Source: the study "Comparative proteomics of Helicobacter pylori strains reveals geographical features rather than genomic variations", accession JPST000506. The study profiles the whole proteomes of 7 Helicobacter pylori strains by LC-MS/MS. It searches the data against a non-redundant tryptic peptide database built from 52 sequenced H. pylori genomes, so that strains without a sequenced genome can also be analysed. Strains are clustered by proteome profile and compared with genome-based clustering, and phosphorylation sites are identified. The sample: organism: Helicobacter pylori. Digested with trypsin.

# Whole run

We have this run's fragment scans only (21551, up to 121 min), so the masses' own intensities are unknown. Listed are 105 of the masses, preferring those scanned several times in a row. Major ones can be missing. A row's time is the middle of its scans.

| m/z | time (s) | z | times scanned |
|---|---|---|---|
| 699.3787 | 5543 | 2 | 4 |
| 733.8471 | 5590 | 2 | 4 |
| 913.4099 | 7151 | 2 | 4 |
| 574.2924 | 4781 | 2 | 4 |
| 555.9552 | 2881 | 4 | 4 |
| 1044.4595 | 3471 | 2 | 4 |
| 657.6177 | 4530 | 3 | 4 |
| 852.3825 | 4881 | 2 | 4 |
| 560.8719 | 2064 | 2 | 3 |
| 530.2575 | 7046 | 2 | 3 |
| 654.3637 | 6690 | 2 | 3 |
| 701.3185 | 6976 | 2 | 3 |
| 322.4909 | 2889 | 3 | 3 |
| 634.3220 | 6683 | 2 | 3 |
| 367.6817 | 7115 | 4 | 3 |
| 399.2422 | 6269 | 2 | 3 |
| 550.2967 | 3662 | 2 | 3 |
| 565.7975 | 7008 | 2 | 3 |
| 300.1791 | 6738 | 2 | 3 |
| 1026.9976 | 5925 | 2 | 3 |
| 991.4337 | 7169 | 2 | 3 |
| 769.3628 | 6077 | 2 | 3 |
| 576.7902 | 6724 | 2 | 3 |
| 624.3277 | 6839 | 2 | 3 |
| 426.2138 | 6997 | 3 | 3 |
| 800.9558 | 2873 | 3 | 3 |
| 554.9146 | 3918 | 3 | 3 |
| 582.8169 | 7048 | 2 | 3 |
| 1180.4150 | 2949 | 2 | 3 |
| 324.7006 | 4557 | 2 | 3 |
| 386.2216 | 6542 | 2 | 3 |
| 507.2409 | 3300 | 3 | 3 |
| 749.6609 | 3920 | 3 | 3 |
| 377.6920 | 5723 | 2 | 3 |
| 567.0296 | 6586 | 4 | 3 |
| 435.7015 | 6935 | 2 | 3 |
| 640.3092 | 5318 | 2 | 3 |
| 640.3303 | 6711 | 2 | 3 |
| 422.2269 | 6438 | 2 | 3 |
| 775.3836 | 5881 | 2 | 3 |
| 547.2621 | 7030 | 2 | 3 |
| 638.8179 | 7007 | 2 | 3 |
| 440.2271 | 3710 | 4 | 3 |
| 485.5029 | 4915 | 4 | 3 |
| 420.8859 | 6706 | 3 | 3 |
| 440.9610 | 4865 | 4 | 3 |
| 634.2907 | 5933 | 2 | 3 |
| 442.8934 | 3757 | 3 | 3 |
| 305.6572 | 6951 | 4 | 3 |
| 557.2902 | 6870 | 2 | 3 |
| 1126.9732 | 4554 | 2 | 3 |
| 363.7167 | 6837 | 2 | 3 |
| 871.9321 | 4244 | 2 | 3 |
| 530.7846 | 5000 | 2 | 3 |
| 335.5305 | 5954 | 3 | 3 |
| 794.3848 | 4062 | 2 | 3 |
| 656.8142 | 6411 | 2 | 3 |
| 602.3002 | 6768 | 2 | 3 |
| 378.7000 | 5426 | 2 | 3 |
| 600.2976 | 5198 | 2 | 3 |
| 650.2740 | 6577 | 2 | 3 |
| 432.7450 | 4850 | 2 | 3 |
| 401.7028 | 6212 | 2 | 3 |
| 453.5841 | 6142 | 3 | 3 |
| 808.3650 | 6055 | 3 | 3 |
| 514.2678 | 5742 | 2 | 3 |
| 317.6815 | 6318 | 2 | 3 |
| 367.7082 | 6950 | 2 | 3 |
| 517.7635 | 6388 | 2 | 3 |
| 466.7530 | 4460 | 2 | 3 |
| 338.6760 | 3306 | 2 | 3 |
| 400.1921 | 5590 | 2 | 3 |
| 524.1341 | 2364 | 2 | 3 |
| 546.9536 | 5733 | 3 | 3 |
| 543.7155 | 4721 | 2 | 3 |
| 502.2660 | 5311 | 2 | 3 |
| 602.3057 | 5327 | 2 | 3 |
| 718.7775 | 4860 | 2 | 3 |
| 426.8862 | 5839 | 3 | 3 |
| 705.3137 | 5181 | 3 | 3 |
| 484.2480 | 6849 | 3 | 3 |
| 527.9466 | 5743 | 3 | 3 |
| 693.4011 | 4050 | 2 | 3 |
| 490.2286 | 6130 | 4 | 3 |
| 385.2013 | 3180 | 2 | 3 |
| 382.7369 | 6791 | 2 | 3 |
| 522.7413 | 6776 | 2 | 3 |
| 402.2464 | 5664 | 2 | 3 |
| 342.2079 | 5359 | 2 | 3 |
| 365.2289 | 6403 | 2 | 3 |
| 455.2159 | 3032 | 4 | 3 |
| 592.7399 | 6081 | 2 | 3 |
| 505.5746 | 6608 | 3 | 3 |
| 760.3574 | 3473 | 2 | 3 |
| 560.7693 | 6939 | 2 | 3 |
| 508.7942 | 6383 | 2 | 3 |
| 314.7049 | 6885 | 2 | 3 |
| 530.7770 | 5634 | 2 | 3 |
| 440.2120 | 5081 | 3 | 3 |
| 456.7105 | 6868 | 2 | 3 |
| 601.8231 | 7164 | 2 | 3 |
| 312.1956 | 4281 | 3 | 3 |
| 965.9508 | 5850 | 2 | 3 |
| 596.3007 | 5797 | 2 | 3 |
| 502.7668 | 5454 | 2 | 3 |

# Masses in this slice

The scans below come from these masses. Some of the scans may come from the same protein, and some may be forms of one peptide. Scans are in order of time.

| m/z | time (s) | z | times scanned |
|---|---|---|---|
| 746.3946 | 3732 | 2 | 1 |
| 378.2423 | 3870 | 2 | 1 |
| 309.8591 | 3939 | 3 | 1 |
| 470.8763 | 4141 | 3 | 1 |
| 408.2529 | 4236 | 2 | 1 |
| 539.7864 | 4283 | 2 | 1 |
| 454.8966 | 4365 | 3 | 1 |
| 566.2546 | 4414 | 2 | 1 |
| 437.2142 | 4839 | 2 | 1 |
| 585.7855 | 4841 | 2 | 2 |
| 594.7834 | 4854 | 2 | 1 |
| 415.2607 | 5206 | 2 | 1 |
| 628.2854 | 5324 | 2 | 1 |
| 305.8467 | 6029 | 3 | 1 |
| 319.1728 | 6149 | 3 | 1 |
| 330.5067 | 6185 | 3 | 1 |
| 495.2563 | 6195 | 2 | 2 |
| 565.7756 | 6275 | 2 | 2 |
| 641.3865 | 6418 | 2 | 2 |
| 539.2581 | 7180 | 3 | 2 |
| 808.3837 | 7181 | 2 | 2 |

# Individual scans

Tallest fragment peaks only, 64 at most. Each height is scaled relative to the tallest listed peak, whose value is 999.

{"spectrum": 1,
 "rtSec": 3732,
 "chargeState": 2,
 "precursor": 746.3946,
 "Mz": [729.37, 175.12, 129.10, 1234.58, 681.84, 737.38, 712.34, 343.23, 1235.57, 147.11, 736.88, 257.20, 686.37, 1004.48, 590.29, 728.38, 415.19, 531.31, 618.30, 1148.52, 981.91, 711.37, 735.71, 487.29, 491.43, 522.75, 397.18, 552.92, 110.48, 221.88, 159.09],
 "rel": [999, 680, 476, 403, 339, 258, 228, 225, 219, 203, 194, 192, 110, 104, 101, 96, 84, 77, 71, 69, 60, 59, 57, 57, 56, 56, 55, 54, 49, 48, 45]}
Matched peaks: y_1-H2O = 129.10; y_11 = 1234.58; y_12²⁺ = 681.84; p-NH3²⁺ = 737.38; y_3 = 343.23; y_1 = 147.11; p-H2O²⁺ = 736.88; b_2 = 257.20; y_5 = 531.31; b_4 = 487.29
Proposed peptides:
1. KKTETQDETSPVK with an M+1 precursor	0.90

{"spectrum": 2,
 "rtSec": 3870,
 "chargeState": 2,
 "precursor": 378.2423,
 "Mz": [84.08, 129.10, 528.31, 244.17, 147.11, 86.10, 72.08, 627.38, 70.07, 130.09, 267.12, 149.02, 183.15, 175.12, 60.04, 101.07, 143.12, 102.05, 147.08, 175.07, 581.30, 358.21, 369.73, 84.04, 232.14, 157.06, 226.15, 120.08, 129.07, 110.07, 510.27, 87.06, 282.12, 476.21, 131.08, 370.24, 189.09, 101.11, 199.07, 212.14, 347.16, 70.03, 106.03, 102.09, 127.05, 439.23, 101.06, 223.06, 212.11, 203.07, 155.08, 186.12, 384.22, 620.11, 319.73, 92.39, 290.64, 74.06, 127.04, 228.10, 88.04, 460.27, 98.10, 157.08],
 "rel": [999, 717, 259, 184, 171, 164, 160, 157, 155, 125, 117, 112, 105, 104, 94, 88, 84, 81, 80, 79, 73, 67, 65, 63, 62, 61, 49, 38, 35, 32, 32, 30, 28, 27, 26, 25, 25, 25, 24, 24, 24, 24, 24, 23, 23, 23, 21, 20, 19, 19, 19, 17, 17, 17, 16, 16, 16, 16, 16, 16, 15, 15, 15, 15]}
Matched peaks: K-NH3 immonium = 84.08; y_1-H2O = 129.10; y_5 = 528.31; y_2 = 244.17; y_1 = 147.11; L/I immonium = 86.10; V immonium = 72.08; y_6 = 627.38; P immonium = 70.07; y_1-NH3 = 130.09; y_3 = 358.21; p-NH3²⁺ = 369.73; y_2-H2O = 226.15; N immonium = 87.06; a_1 = 101.11; internal VGIN = 384.22
Proposed peptides:
1. KVGINPK	0.80

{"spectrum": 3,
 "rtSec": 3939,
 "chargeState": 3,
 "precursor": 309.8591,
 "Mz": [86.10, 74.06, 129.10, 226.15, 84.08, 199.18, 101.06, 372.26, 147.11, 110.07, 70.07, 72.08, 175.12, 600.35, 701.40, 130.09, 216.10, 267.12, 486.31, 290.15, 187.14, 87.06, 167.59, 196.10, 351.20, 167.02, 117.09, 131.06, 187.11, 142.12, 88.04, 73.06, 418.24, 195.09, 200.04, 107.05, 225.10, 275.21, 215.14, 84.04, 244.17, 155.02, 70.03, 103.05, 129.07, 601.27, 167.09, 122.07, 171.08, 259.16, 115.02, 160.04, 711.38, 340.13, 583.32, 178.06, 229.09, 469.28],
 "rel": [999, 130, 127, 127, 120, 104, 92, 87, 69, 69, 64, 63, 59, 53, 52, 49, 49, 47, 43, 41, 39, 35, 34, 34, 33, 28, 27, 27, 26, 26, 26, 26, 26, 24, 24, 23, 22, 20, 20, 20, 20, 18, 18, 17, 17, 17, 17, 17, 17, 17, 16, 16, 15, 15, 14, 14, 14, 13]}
Matched peaks: L/I immonium = 86.10; y_1²⁺ = 74.06; y_1-H2O = 129.10; internal PK = 226.15; K-NH3 immonium = 84.08; a_2 = 199.18; y_3 = 372.26; y_1 = 147.11; P immonium = 70.07; y_5 = 600.35; y_6 = 701.40; y_1-NH3 = 130.09; internal TN = 216.10; y_4 = 486.31; internal LT-CO = 187.14; N immonium = 87.06; y_6²⁺ = 351.20; y_2 = 275.21; internal LT = 215.14; y_5-NH3 = 583.32; internal NN = 229.09; y_4-NH3 = 469.28
Proposed peptides:
1. LLTNNPKK	0.99

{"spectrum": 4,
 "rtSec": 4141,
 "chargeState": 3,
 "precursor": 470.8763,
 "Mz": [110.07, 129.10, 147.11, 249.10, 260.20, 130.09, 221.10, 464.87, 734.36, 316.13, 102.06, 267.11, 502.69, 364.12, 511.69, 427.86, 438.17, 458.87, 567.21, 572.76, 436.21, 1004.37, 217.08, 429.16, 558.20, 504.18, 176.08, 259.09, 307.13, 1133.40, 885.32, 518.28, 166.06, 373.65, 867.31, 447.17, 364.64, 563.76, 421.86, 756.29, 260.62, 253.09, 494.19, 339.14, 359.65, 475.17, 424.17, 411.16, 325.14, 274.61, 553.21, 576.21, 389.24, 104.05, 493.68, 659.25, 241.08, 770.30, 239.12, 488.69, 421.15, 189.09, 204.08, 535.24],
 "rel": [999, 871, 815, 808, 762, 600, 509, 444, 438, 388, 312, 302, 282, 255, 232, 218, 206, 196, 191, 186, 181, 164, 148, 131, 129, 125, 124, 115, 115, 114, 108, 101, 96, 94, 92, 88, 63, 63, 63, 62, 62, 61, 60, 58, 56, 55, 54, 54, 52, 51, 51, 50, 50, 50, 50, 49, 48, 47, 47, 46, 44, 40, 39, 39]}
Matched peaks: H immonium = 110.07; y_1-H2O = 129.10; y_1 = 147.11; b_2-H2O = 249.10; y_2 = 260.20; y_1-NH3 = 130.09; p-H2O³⁺ = 464.87; y_6 = 734.36; a_1 = 102.06; b_2 = 267.11; b_9-H2O²⁺ = 502.69; b_3-H2O = 364.12; b_9²⁺ = 511.69; y_11³⁺ = 427.86; b_8-H2O²⁺ = 438.17; b_10-H2O²⁺ = 567.21; y_10²⁺ = 572.76; y_7²⁺ = 436.21; b_9-H2O = 1004.37; internal SE = 217.08; internal EE = 259.09; b_10-H2O = 1133.40; y_4 = 518.28; b_7-H2O²⁺ = 373.65; b_8²⁺ = 447.17; y_10-H2O²⁺ = 563.76; internal HD = 253.09; b_6²⁺ = 339.14; internal SEEE = 475.17; internal HDGT = 411.16; b_10²⁺ = 576.21; y_3 = 389.24; b_6-H2O = 659.25; internal EE-H2O = 241.08; a_2 = 239.12; b_4-H2O = 421.15; internal SE-CO = 189.09
Proposed peptides:
1. EHDGTHSEEELK	0.99

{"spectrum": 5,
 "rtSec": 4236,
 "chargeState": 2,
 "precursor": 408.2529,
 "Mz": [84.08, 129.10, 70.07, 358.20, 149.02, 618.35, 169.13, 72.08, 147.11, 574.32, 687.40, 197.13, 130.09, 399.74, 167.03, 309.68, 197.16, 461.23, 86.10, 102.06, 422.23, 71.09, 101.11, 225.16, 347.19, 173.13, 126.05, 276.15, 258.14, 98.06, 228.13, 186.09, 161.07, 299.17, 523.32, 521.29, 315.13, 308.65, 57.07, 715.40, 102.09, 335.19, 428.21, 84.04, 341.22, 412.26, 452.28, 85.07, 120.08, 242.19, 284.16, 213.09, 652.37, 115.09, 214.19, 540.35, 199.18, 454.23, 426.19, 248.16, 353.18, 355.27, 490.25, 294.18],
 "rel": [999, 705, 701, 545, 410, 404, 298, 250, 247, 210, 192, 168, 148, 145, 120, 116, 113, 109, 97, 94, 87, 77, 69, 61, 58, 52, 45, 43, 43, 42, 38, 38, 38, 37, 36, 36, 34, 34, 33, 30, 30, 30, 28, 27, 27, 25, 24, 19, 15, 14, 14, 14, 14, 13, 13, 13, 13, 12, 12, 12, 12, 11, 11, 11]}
Matched peaks: K-NH3 immonium = 84.08; y_1-H2O = 129.10; y_1 = 147.11; y_5 = 574.32; y_6 = 687.40; y_1-NH3 = 130.09; p-NH3²⁺ = 399.74; y_4 = 461.23; L/I immonium = 86.10; E immonium = 102.06; a_1 = 101.11; b_2-NH3 = 225.16; y_3 = 347.19; y_2 = 276.15; y_2-H2O = 258.14; internal INA = 299.17; b_5-NH3 = 523.32; internal NAE = 315.13; internal INAE = 428.21; E-H2O immonium = 84.04; internal LIN = 341.22; internal LINA = 412.26; b_4-NH3 = 452.28; b_2 = 242.19; b_6-NH3 = 652.37; a_2 = 214.19; b_5 = 540.35; b_3 = 355.27
Proposed peptides:
1. KLINAEK	0.99

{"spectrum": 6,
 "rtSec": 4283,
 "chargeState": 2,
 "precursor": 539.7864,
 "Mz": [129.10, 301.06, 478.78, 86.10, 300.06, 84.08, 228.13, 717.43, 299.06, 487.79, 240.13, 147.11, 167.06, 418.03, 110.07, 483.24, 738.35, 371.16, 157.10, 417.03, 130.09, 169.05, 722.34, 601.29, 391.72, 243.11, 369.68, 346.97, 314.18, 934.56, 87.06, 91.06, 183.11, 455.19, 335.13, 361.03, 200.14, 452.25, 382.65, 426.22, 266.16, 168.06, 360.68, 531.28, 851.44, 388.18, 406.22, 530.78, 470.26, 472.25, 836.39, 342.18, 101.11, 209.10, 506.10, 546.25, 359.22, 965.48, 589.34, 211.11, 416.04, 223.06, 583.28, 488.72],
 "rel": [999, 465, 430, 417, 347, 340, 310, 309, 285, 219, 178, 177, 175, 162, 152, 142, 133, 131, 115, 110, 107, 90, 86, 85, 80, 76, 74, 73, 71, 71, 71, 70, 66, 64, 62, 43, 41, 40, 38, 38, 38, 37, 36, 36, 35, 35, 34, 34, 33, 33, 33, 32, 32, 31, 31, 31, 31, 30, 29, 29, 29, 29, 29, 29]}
Matched peaks: y_1-H2O = 129.10; L/I immonium = 86.10; K-NH3 immonium = 84.08; b_2 = 228.13; y_1 = 147.11; H immonium = 110.07; y_8²⁺ = 483.24; y_6 = 738.35; y_1-NH3 = 130.09; y_5 = 601.29; y_6²⁺ = 369.68; N immonium = 87.06; internal HETS = 455.19; a_2 = 200.14; y_7²⁺ = 426.22; y_2-H2O = 266.16; y_6-H2O²⁺ = 360.68; p-NH3²⁺ = 531.28; y_7 = 851.44; p-H2O²⁺ = 530.78; y_4 = 472.25; K immonium = 101.11; y_8 = 965.48; b_2-NH3 = 211.11; y_5-H2O = 583.28
Proposed peptides:
1. INLHETSHK	0.99

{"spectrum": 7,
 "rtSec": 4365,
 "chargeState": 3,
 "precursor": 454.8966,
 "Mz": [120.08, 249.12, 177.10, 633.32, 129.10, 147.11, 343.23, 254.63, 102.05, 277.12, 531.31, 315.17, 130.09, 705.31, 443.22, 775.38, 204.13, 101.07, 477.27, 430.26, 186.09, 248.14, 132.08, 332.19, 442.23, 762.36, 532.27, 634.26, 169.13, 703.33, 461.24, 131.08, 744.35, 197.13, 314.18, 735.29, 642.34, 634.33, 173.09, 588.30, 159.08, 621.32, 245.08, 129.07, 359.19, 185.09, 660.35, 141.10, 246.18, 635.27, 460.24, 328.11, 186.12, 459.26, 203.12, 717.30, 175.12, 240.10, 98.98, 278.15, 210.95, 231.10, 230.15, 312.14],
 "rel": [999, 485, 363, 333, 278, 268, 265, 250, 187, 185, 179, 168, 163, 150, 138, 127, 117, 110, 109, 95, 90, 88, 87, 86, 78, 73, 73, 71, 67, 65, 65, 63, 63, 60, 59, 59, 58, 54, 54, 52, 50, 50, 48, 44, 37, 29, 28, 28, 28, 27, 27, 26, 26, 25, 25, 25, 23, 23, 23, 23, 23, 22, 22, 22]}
Matched peaks: y_1-H2O = 129.10; y_1 = 147.11; y_3 = 343.23; E immonium = 102.05; y_5 = 531.31; y_1-NH3 = 130.09; y_8-H2O²⁺ = 443.22; y_7 = 775.38; Q immonium = 101.07; y_4 = 430.26; b_4-H2O = 442.23; b_6 = 703.33; y_6-H2O = 642.34; b_5 = 588.30; b_3 = 359.19; y_6 = 660.35; y_2 = 246.18; b_4 = 460.24; b_2 = 230.15
Proposed peptides:
1. KTETQDETSPVK	0.99

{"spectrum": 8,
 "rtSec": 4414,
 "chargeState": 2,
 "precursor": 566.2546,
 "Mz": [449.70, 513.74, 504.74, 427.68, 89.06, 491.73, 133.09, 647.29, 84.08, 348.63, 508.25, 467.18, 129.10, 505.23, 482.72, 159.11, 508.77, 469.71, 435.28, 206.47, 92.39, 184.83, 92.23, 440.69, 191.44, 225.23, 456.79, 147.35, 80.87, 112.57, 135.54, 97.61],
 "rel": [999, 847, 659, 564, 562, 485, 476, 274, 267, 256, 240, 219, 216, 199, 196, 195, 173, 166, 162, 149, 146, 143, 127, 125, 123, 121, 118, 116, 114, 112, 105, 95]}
Matched peaks: no ion series assigned
Proposed peptides: unknown

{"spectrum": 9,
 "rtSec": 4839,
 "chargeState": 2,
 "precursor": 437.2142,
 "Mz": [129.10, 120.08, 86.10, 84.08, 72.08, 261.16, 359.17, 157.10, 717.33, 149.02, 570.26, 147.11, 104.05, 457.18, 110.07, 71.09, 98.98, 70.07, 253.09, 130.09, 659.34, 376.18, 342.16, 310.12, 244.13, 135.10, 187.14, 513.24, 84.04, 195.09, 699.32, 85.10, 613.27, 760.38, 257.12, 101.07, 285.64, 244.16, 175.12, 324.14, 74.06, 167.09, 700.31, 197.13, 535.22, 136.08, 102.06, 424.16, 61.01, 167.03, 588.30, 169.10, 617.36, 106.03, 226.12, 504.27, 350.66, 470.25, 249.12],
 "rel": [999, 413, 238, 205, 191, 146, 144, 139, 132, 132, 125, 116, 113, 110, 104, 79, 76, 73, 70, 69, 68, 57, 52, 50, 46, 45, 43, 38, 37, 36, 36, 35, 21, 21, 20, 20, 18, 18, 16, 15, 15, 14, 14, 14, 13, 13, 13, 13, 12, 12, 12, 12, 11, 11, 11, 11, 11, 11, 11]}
Matched peaks: a_2 = 129.10; F immonium = 120.08; K-NH3 immonium = 84.08; V immonium = 72.08; y_2 = 261.16; y_6²⁺ = 359.17; b_2 = 157.10; y_6 = 717.33; y_5 = 570.26; y_1 = 147.11; internal FGHD = 457.18; H immonium = 110.07; internal HD = 253.09; y_1-NH3 = 130.09; y_3 = 376.18; internal FGH = 342.16; internal GHD = 310.12; y_2-NH3 = 244.13; y_4 = 513.24; internal GH = 195.09; y_6-H2O = 699.32; b_6 = 613.27; y_4²⁺ = 257.12; y_5²⁺ = 285.64; internal GH-CO = 167.09; internal GHDN = 424.16; y_6-NH3²⁺ = 350.66
Proposed peptides:
1. GVFGHDNK	0.99

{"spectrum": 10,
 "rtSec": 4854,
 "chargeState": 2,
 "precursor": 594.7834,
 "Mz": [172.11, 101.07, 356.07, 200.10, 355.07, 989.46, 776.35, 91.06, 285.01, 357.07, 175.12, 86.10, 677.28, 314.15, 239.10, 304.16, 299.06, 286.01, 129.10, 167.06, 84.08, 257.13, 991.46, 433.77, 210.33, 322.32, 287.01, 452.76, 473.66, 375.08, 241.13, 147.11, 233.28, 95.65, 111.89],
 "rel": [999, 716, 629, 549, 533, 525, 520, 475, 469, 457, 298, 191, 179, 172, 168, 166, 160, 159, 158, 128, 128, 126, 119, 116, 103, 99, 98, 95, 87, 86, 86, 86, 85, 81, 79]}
Matched peaks: a_2 = 172.11; a_1 = 101.07; b_2 = 200.10; y_10 = 989.46; y_7 = 776.35; y_1 = 175.12; y_6 = 677.28; b_4 = 314.15; y_2 = 304.16; b_3 = 257.13
Proposed peptides:
1. [Carbamidomethyl]-AAGGVVSGNDER	0.65

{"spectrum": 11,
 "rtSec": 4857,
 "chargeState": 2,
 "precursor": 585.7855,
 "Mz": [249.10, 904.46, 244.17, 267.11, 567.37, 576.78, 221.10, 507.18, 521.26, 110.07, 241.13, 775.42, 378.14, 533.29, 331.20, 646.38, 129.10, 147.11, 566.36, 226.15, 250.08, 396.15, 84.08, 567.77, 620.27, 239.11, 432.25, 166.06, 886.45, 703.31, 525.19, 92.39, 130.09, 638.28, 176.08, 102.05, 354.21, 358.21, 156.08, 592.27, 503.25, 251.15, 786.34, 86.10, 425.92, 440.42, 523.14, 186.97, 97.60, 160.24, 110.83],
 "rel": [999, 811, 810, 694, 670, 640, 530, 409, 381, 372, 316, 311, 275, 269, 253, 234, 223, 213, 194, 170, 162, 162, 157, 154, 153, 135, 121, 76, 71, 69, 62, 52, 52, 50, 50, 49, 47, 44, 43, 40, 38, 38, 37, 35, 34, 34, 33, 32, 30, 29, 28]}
Matched peaks: b_2-H2O = 249.10; y_8 = 904.46; y_2 = 244.17; b_2 = 267.11; p-H2O²⁺ = 576.78; b_4-H2O = 507.18; y_9²⁺ = 521.26; H immonium = 110.07; y_7 = 775.42; b_3-H2O = 378.14; y_5 = 533.29; y_3 = 331.20; y_6 = 646.38; y_1-H2O = 129.10; y_1 = 147.11; y_2-H2O = 226.15; b_3 = 396.15; K-NH3 immonium = 84.08; b_5-H2O = 620.27; a_2 = 239.11; y_4 = 432.25; y_8-H2O = 886.45; b_4 = 525.19; y_1-NH3 = 130.09; b_5 = 638.28; a_1 = 102.05; L/I immonium = 86.10
Proposed peptides:
1. EHEEITTSPK	0.99

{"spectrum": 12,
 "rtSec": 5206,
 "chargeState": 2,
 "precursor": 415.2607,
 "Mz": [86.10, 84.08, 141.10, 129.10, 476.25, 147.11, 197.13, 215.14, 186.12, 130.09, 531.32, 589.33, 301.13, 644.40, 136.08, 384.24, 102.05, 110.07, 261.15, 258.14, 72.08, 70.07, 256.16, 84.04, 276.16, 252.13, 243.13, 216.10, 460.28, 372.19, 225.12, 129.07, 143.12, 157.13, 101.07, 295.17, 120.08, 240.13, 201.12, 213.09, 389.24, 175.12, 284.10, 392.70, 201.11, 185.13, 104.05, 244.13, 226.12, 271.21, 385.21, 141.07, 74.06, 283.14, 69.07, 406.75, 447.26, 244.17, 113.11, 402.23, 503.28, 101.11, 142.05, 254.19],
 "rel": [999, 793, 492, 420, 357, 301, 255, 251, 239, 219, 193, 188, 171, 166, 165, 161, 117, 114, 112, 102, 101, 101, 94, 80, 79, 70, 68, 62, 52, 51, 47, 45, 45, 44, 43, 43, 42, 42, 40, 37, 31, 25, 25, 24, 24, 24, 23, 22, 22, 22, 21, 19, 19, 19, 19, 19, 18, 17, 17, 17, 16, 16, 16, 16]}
Matched peaks: L/I immonium = 86.10; K-NH3 immonium = 84.08; y_1-H2O = 129.10; y_1 = 147.11; b_1 = 186.12; y_1-NH3 = 130.09; y_5 = 531.32; y_6 = 644.40; E immonium = 102.05; y_2-H2O = 258.14; internal IAA = 256.16; E-H2O immonium = 84.04; y_2 = 276.16; y_4 = 460.28; y_3 = 389.24; a_2 = 271.21; internal AALE = 385.21; p-NH3²⁺ = 406.75; K immonium = 101.11
Proposed peptides:
1. [Carbamidomethyl]-KIAALEK	0.75
2. K[Carbamidomethyl]IAALEK	0.15

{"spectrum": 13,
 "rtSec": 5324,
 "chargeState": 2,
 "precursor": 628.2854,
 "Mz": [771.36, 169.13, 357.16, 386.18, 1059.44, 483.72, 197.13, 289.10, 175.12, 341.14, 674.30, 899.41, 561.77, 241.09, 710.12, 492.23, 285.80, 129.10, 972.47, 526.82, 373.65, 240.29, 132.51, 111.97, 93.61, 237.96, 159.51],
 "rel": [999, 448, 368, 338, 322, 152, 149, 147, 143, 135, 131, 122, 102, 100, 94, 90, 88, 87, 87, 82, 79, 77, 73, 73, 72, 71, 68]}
Matched peaks: no ion series assigned
Proposed peptides: no confident match

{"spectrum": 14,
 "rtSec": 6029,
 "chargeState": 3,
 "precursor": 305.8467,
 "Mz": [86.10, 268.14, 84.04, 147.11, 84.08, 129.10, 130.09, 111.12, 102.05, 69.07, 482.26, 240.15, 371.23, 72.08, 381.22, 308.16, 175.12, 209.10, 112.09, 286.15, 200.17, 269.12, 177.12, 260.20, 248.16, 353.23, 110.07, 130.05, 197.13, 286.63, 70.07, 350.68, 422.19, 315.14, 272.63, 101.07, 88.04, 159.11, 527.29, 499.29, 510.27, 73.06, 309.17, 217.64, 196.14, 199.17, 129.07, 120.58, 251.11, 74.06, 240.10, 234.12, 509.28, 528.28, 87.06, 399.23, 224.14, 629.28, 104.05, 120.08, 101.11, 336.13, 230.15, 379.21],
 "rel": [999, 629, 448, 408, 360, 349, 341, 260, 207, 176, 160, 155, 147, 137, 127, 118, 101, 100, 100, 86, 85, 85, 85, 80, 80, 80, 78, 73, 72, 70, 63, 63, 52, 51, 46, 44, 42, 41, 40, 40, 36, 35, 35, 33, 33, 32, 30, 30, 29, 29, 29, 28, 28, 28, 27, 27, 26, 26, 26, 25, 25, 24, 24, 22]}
Matched peaks: L/I immonium = 86.10; b_2-H2O = 268.14; E-H2O immonium = 84.04; y_1 = 147.11; K-NH3 immonium = 84.08; y_1-H2O = 129.10; y_1-NH3 = 130.09; a_1 = 102.05; y_3-NH3 = 371.23; b_3-H2O = 381.22; R-NH3 immonium = 112.09; b_2 = 286.15; b_2-NH3 = 269.12; y_2 = 260.20; Q immonium = 101.07; internal RLEQ = 527.29; y_4-H2O = 499.29; b_4-H2O = 510.27; y_1²⁺ = 74.06; b_4 = 528.28; b_3 = 399.23; K immonium = 101.11
Proposed peptides:
1. ERLEQLK	0.80
2. ERIEQLK	0.15

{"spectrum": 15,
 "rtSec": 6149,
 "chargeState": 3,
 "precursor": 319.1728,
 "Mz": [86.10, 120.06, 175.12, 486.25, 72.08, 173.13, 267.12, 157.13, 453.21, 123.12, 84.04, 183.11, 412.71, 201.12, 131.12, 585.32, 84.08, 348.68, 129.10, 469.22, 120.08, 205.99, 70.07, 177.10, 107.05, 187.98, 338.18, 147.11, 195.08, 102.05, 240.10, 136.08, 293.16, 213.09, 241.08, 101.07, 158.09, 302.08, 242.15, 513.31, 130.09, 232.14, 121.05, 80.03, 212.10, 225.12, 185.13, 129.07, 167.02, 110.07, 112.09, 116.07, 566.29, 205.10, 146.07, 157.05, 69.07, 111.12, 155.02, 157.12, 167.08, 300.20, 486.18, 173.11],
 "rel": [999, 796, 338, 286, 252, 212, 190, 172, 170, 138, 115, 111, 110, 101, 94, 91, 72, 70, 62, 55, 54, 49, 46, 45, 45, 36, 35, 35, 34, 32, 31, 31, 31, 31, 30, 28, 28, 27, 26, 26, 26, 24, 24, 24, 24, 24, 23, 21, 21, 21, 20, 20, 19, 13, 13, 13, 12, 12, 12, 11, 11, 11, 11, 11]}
Matched peaks: L/I immonium = 86.10; y_4 = 486.25; V immonium = 72.08; E-H2O immonium = 84.04; y_5 = 585.32; K-NH3 immonium = 84.08; y_6-H2O²⁺ = 348.68; y_1-H2O = 129.10; y_4-NH3 = 469.22; y_3-NH3 = 338.18; y_1 = 147.11; E immonium = 102.05; y_5²⁺ = 293.16; a_1 = 101.07; b_2 = 242.15; y_1-NH3 = 130.09; b_2-NH3 = 225.12; H immonium = 110.07
Proposed peptides:
1. QLEVMAHK	0.95

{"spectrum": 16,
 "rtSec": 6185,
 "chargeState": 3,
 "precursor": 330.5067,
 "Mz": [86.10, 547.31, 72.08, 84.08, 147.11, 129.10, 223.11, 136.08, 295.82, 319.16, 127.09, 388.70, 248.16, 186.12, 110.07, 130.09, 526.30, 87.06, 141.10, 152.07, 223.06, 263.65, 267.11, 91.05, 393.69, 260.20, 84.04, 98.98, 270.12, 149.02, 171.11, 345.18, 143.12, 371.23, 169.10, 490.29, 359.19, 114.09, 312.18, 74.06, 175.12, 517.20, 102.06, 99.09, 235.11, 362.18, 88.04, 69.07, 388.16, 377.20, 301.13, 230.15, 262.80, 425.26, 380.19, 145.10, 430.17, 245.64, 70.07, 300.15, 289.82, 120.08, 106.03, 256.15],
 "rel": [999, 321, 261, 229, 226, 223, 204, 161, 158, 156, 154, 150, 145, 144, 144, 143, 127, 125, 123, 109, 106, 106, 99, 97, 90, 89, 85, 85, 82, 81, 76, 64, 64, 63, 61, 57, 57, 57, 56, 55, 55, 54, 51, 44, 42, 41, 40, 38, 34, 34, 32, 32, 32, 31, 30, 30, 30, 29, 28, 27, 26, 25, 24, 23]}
Matched peaks: L/I immonium = 86.10; V immonium = 72.08; K-NH3 immonium = 84.08; y_1 = 147.11; y_1-H2O = 129.10; Y immonium = 136.08; y_6²⁺ = 388.70; a_2 = 186.12; H immonium = 110.07; y_1-NH3 = 130.09; y_4 = 526.30; a_1 = 87.06; y_4²⁺ = 263.65; internal HE = 267.11; y_2 = 260.20; E-H2O immonium = 84.04; y_5²⁺ = 345.18; y_3-H2O = 371.23; y_1²⁺ = 74.06; internal SYHE = 517.20; E immonium = 102.06; internal HEI-H2O = 362.18; internal SYH = 388.16; internal YH = 301.13; internal HEI = 380.19; internal YHE = 430.17
Proposed peptides:
1. NVSYHEIK	0.99

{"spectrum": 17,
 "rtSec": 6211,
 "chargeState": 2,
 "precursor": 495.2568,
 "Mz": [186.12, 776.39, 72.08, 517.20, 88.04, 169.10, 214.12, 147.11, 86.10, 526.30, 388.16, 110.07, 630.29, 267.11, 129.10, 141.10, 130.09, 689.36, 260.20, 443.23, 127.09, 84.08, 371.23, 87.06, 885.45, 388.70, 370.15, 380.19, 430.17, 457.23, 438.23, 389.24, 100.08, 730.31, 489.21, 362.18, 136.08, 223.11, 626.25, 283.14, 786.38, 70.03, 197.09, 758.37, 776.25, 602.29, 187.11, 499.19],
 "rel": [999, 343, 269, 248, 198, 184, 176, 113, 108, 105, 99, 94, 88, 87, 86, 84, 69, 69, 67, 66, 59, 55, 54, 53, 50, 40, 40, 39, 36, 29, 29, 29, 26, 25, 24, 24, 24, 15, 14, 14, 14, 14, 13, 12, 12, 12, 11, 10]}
The same neutral mass as scan 16, at another charge and at about the same time. The peaks in common include scan 16's y_1, y_2, y_4 and y_6²⁺.
Matched peaks: a_2 = 186.12; y_6 = 776.39; V immonium = 72.08; internal SYHE = 517.20; b_2 = 214.12; y_1 = 147.11; L/I immonium = 86.10; y_4 = 526.30; internal SYH = 388.16; H immonium = 110.07; internal HE = 267.11; y_1-H2O = 129.10; y_1-NH3 = 130.09; y_5 = 689.36; y_2 = 260.20; K-NH3 immonium = 84.08; y_3-H2O = 371.23; a_1 = 87.06; y_6²⁺ = 388.70; internal SYH-H2O = 370.15; internal HEI = 380.19; internal YHE = 430.17; y_7²⁺ = 438.23; y_3 = 389.24; b_6 = 730.31; internal HEI-H2O = 362.18; Y immonium = 136.08; b_3-H2O = 283.14; b_2-NH3 = 197.09
Proposed peptides:
1. NVSYHEIK	0.99

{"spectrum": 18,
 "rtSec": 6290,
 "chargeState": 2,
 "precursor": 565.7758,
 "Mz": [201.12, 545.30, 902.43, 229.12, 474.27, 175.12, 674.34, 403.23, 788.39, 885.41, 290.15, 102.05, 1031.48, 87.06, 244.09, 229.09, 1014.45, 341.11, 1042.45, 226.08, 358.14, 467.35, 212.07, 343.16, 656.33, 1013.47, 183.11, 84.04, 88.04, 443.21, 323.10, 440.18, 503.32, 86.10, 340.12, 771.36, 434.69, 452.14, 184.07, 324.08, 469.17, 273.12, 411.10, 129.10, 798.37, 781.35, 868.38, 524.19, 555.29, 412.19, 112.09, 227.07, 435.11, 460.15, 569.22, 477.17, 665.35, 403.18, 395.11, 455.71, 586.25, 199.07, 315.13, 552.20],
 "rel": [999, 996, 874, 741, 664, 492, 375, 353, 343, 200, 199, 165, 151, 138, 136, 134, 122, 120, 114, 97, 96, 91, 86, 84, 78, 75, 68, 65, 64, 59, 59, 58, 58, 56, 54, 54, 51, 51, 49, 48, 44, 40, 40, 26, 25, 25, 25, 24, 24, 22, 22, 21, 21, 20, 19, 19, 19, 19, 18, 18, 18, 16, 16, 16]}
Matched peaks: a_2 = 201.12; y_5 = 545.30; y_8 = 902.43; b_2 = 229.12; y_4 = 474.27; y_1 = 175.12; y_6 = 674.34; y_3 = 403.23; y_7 = 788.39; y_8-NH3 = 885.41; y_2 = 290.15; E immonium = 102.05; y_9 = 1031.48; N immonium = 87.06; internal EN = 244.09; internal NN = 229.09; y_9-NH3 = 1014.45; internal EN-H2O = 226.08; internal ENN = 358.14; b_3 = 343.16; y_6-H2O = 656.33; E-H2O immonium = 84.04; D immonium = 88.04; y_8-NH3²⁺ = 443.21; b_4-NH3 = 440.18; L/I immonium = 86.10; internal ENN-H2O = 340.12; y_7-NH3 = 771.36; y_2-NH3 = 273.12; R-NH3 immonium = 112.09; b_5-NH3 = 569.22; internal NEA = 315.13
Proposed peptides:
1. VENNEAALDR	0.99

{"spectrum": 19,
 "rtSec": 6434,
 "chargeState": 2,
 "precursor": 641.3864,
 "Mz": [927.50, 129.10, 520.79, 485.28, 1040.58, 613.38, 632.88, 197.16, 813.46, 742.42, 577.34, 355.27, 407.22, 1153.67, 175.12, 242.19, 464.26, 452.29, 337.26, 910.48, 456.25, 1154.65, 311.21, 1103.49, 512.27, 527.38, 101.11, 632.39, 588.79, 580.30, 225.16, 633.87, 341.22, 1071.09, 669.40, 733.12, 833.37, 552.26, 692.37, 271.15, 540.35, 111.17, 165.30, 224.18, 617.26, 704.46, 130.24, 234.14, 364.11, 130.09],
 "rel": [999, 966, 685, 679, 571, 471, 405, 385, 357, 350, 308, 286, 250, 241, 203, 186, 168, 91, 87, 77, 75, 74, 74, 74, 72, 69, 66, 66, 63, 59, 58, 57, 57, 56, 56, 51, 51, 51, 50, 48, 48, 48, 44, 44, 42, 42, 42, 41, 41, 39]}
Relative to scan 5, this peptide measures about 466.27 Da heavier. The peaks in common include scan 5's b_2, b_3 and b_5. Moved by the same mass: scan 5's y_1 to 613.38 (y_5 here), y_2 to 742.42 (y_6 here), y_3 to 813.46 (y_7 here), y_4 to 927.50 (y_8 here), y_5 to 1040.58 (y_9 here).
Matched peaks: y_8 = 927.50; y_9²⁺ = 520.79; y_4 = 485.28; y_9 = 1040.58; y_5 = 613.38; p-NH3²⁺ = 632.88; y_7 = 813.46; y_6 = 742.42; y_10²⁺ = 577.34; b_3 = 355.27; y_10 = 1153.67; y_1 = 175.12; b_2 = 242.19; y_8²⁺ = 464.26; b_4-NH3 = 452.29; b_3-H2O = 337.26; y_8-NH3 = 910.48; y_9-NH3²⁺ = 512.27; a_1 = 101.11; p-H2O²⁺ = 632.39; b_2-NH3 = 225.16; b_6 = 669.40; b_5 = 540.35; b_2-H2O = 224.18
Proposed peptides:
1. KLINAEKPNVR	0.99

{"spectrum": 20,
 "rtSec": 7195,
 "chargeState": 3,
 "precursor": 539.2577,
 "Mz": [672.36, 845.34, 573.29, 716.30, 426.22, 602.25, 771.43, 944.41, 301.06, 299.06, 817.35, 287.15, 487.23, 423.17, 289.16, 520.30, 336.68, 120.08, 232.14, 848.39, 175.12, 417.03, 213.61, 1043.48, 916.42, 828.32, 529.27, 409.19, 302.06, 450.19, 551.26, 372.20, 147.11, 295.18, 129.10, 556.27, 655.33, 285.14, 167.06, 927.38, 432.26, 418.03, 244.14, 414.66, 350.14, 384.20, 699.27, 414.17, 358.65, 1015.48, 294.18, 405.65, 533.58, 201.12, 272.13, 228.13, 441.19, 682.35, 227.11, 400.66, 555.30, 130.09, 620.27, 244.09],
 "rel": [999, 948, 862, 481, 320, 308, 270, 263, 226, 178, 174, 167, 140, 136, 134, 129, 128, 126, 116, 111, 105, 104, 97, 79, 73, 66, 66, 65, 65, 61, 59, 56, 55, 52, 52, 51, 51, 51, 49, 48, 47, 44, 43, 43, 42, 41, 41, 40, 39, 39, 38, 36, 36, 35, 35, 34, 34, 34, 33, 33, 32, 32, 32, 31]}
Matched peaks: y_5 = 672.36; b_8 = 845.34; y_4 = 573.29; b_7 = 716.30; y_3 = 426.22; b_6 = 602.25; y_6 = 771.43; b_9 = 944.41; a_8 = 817.35; y_4²⁺ = 287.15; b_5 = 487.23; b_8²⁺ = 423.17; y_2 = 289.16; y_5²⁺ = 336.68; F immonium = 120.08; y_1 = 175.12; y_3²⁺ = 213.61; b_10 = 1043.48; a_9 = 916.42; b_8-NH3 = 828.32; y_3-NH3 = 409.19; b_4 = 372.20; y_4-NH3 = 556.27; y_5-NH3 = 655.33; internal FH = 285.14; b_9-NH3 = 927.38; b_2 = 244.14; b_8-NH3²⁺ = 414.66; b_7-NH3²⁺ = 350.14; internal VFH = 384.20; b_7-NH3 = 699.27; b_8-H2O²⁺ = 414.17; b_7²⁺ = 358.65; a_10 = 1015.48; p-NH3³⁺ = 533.58; y_2-NH3 = 272.13; b_2-NH3 = 227.11; internal NE = 244.09
Proposed peptides:
1. SRGADDNEVVFHNR	0.99

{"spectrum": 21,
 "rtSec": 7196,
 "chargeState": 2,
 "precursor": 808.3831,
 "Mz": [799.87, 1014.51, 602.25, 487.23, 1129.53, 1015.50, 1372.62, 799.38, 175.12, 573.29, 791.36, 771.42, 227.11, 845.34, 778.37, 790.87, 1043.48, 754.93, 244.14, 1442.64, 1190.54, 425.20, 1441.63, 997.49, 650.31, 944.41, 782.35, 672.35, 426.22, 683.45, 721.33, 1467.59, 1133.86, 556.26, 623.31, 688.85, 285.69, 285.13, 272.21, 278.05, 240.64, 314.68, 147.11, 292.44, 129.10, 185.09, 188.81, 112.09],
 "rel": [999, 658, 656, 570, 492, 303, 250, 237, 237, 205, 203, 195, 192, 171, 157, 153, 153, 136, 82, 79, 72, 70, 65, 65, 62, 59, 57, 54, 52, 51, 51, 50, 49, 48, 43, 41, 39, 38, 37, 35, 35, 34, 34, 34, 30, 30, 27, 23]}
The same neutral mass as scan 20, in a different charge state and at about the same time. Recurring here: scan 20's b_8, b_9, b_10, y_1, y_3, y_4, y_5 and y_6.
Matched peaks: p-NH3²⁺ = 799.87; y_8 = 1014.51; b_6 = 602.25; b_5 = 487.23; y_9 = 1129.53; y_12 = 1372.62; p-H2O²⁺ = 799.38; y_1 = 175.12; y_4 = 573.29; y_6 = 771.42; b_2-NH3 = 227.11; b_8 = 845.34; b_10 = 1043.48; b_2 = 244.14; b_13 13C = 1442.64; b_11 = 1190.54; b_13 = 1441.63; y_8-NH3 = 997.49; b_9 = 944.41; y_5 = 672.35; y_3 = 426.22; b_13²⁺ = 721.33; y_4-NH3 = 556.26; internal FH = 285.13; R-NH3 immonium = 112.09
Proposed peptides:
1. SRGADDNEVVFHNR	0.99

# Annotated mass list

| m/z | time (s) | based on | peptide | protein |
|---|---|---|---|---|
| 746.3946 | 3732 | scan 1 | KKTETQDETSPVK with an M+1 precursor | cag7 |
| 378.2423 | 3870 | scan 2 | KVGINPK (uncertain) | HlyC/CorC family transporter (A0A221J920), if the peptide is right |
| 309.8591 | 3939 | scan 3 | LLTNNPKK | ribA |
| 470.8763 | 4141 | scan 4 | EHDGTHSEEELK | HlyC/CorC family transporter (A0A221J920) |
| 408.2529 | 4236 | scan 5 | KLINAEK | ftsH |
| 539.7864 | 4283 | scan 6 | INLHETSHK | Flagellar biosynthesis anti-sigma factor FlgM (A0A1V3AU39) |
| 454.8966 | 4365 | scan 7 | KTETQDETSPVK | cag7 |
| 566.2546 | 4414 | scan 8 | unknown | - |
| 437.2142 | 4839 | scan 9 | GVFGHDNK | HP_0285 (or a close relative) |
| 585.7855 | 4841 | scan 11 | EHEEITTSPK | cag7 |
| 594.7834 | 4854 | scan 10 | [Carbamidomethyl]-AAGGVVSGNDER (uncertain) | ftsH, if the peptide is right |
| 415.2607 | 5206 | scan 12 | [Carbamidomethyl]-KIAALEK (site uncertain) | ribA |
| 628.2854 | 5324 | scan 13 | unknown | - |
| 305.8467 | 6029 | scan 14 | ERLEQLK (I or L uncertain) | fliY |
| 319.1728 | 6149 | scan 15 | QLEVMAHK | a variant or close relative of Ribosomal RNA small subunit methyltransferase E (A0A7K1P1K3) |
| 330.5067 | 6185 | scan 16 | NVSYHEIK | ftsH |
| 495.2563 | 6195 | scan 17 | NVSYHEIK | ftsH |
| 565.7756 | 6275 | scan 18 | VENNEAALDR | Flagellar biosynthesis anti-sigma factor FlgM (A0A1V3AU39) |
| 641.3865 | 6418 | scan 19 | KLINAEKPNVR | ftsH |
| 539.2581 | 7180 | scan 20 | SRGADDNEVVFHNR | adk |
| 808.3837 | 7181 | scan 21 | SRGADDNEVVFHNR | adk |

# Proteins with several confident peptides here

- Scans 1, 7 and 11: 3 peptides of Cag pathogenicity island protein 7 (cag7, A0A2Z5VEQ1). These scans cover residues 1670-1682 and 1918-1927 of its 1930 residues.
- Scans 3 and 12: 2 peptides of GTP cyclohydrolase-2 (ribA, O08315). These scans cover residues 147-160 of its 192 residues.
- Scans 5, 16, 17 and 19: 3 peptides of ATP-dependent zinc metalloprotease FtsH (ftsH, P71408). These scans cover residues 50-57 and 158-168 of its 632 residues. Scan 10 may belong here too.
- Scans 6 and 18: 2 peptides of Flagellar biosynthesis anti-sigma factor FlgM (EGW01_02495, A0A1V3AU39). These scans cover residues 35-44 and 59-67 of its 76 residues.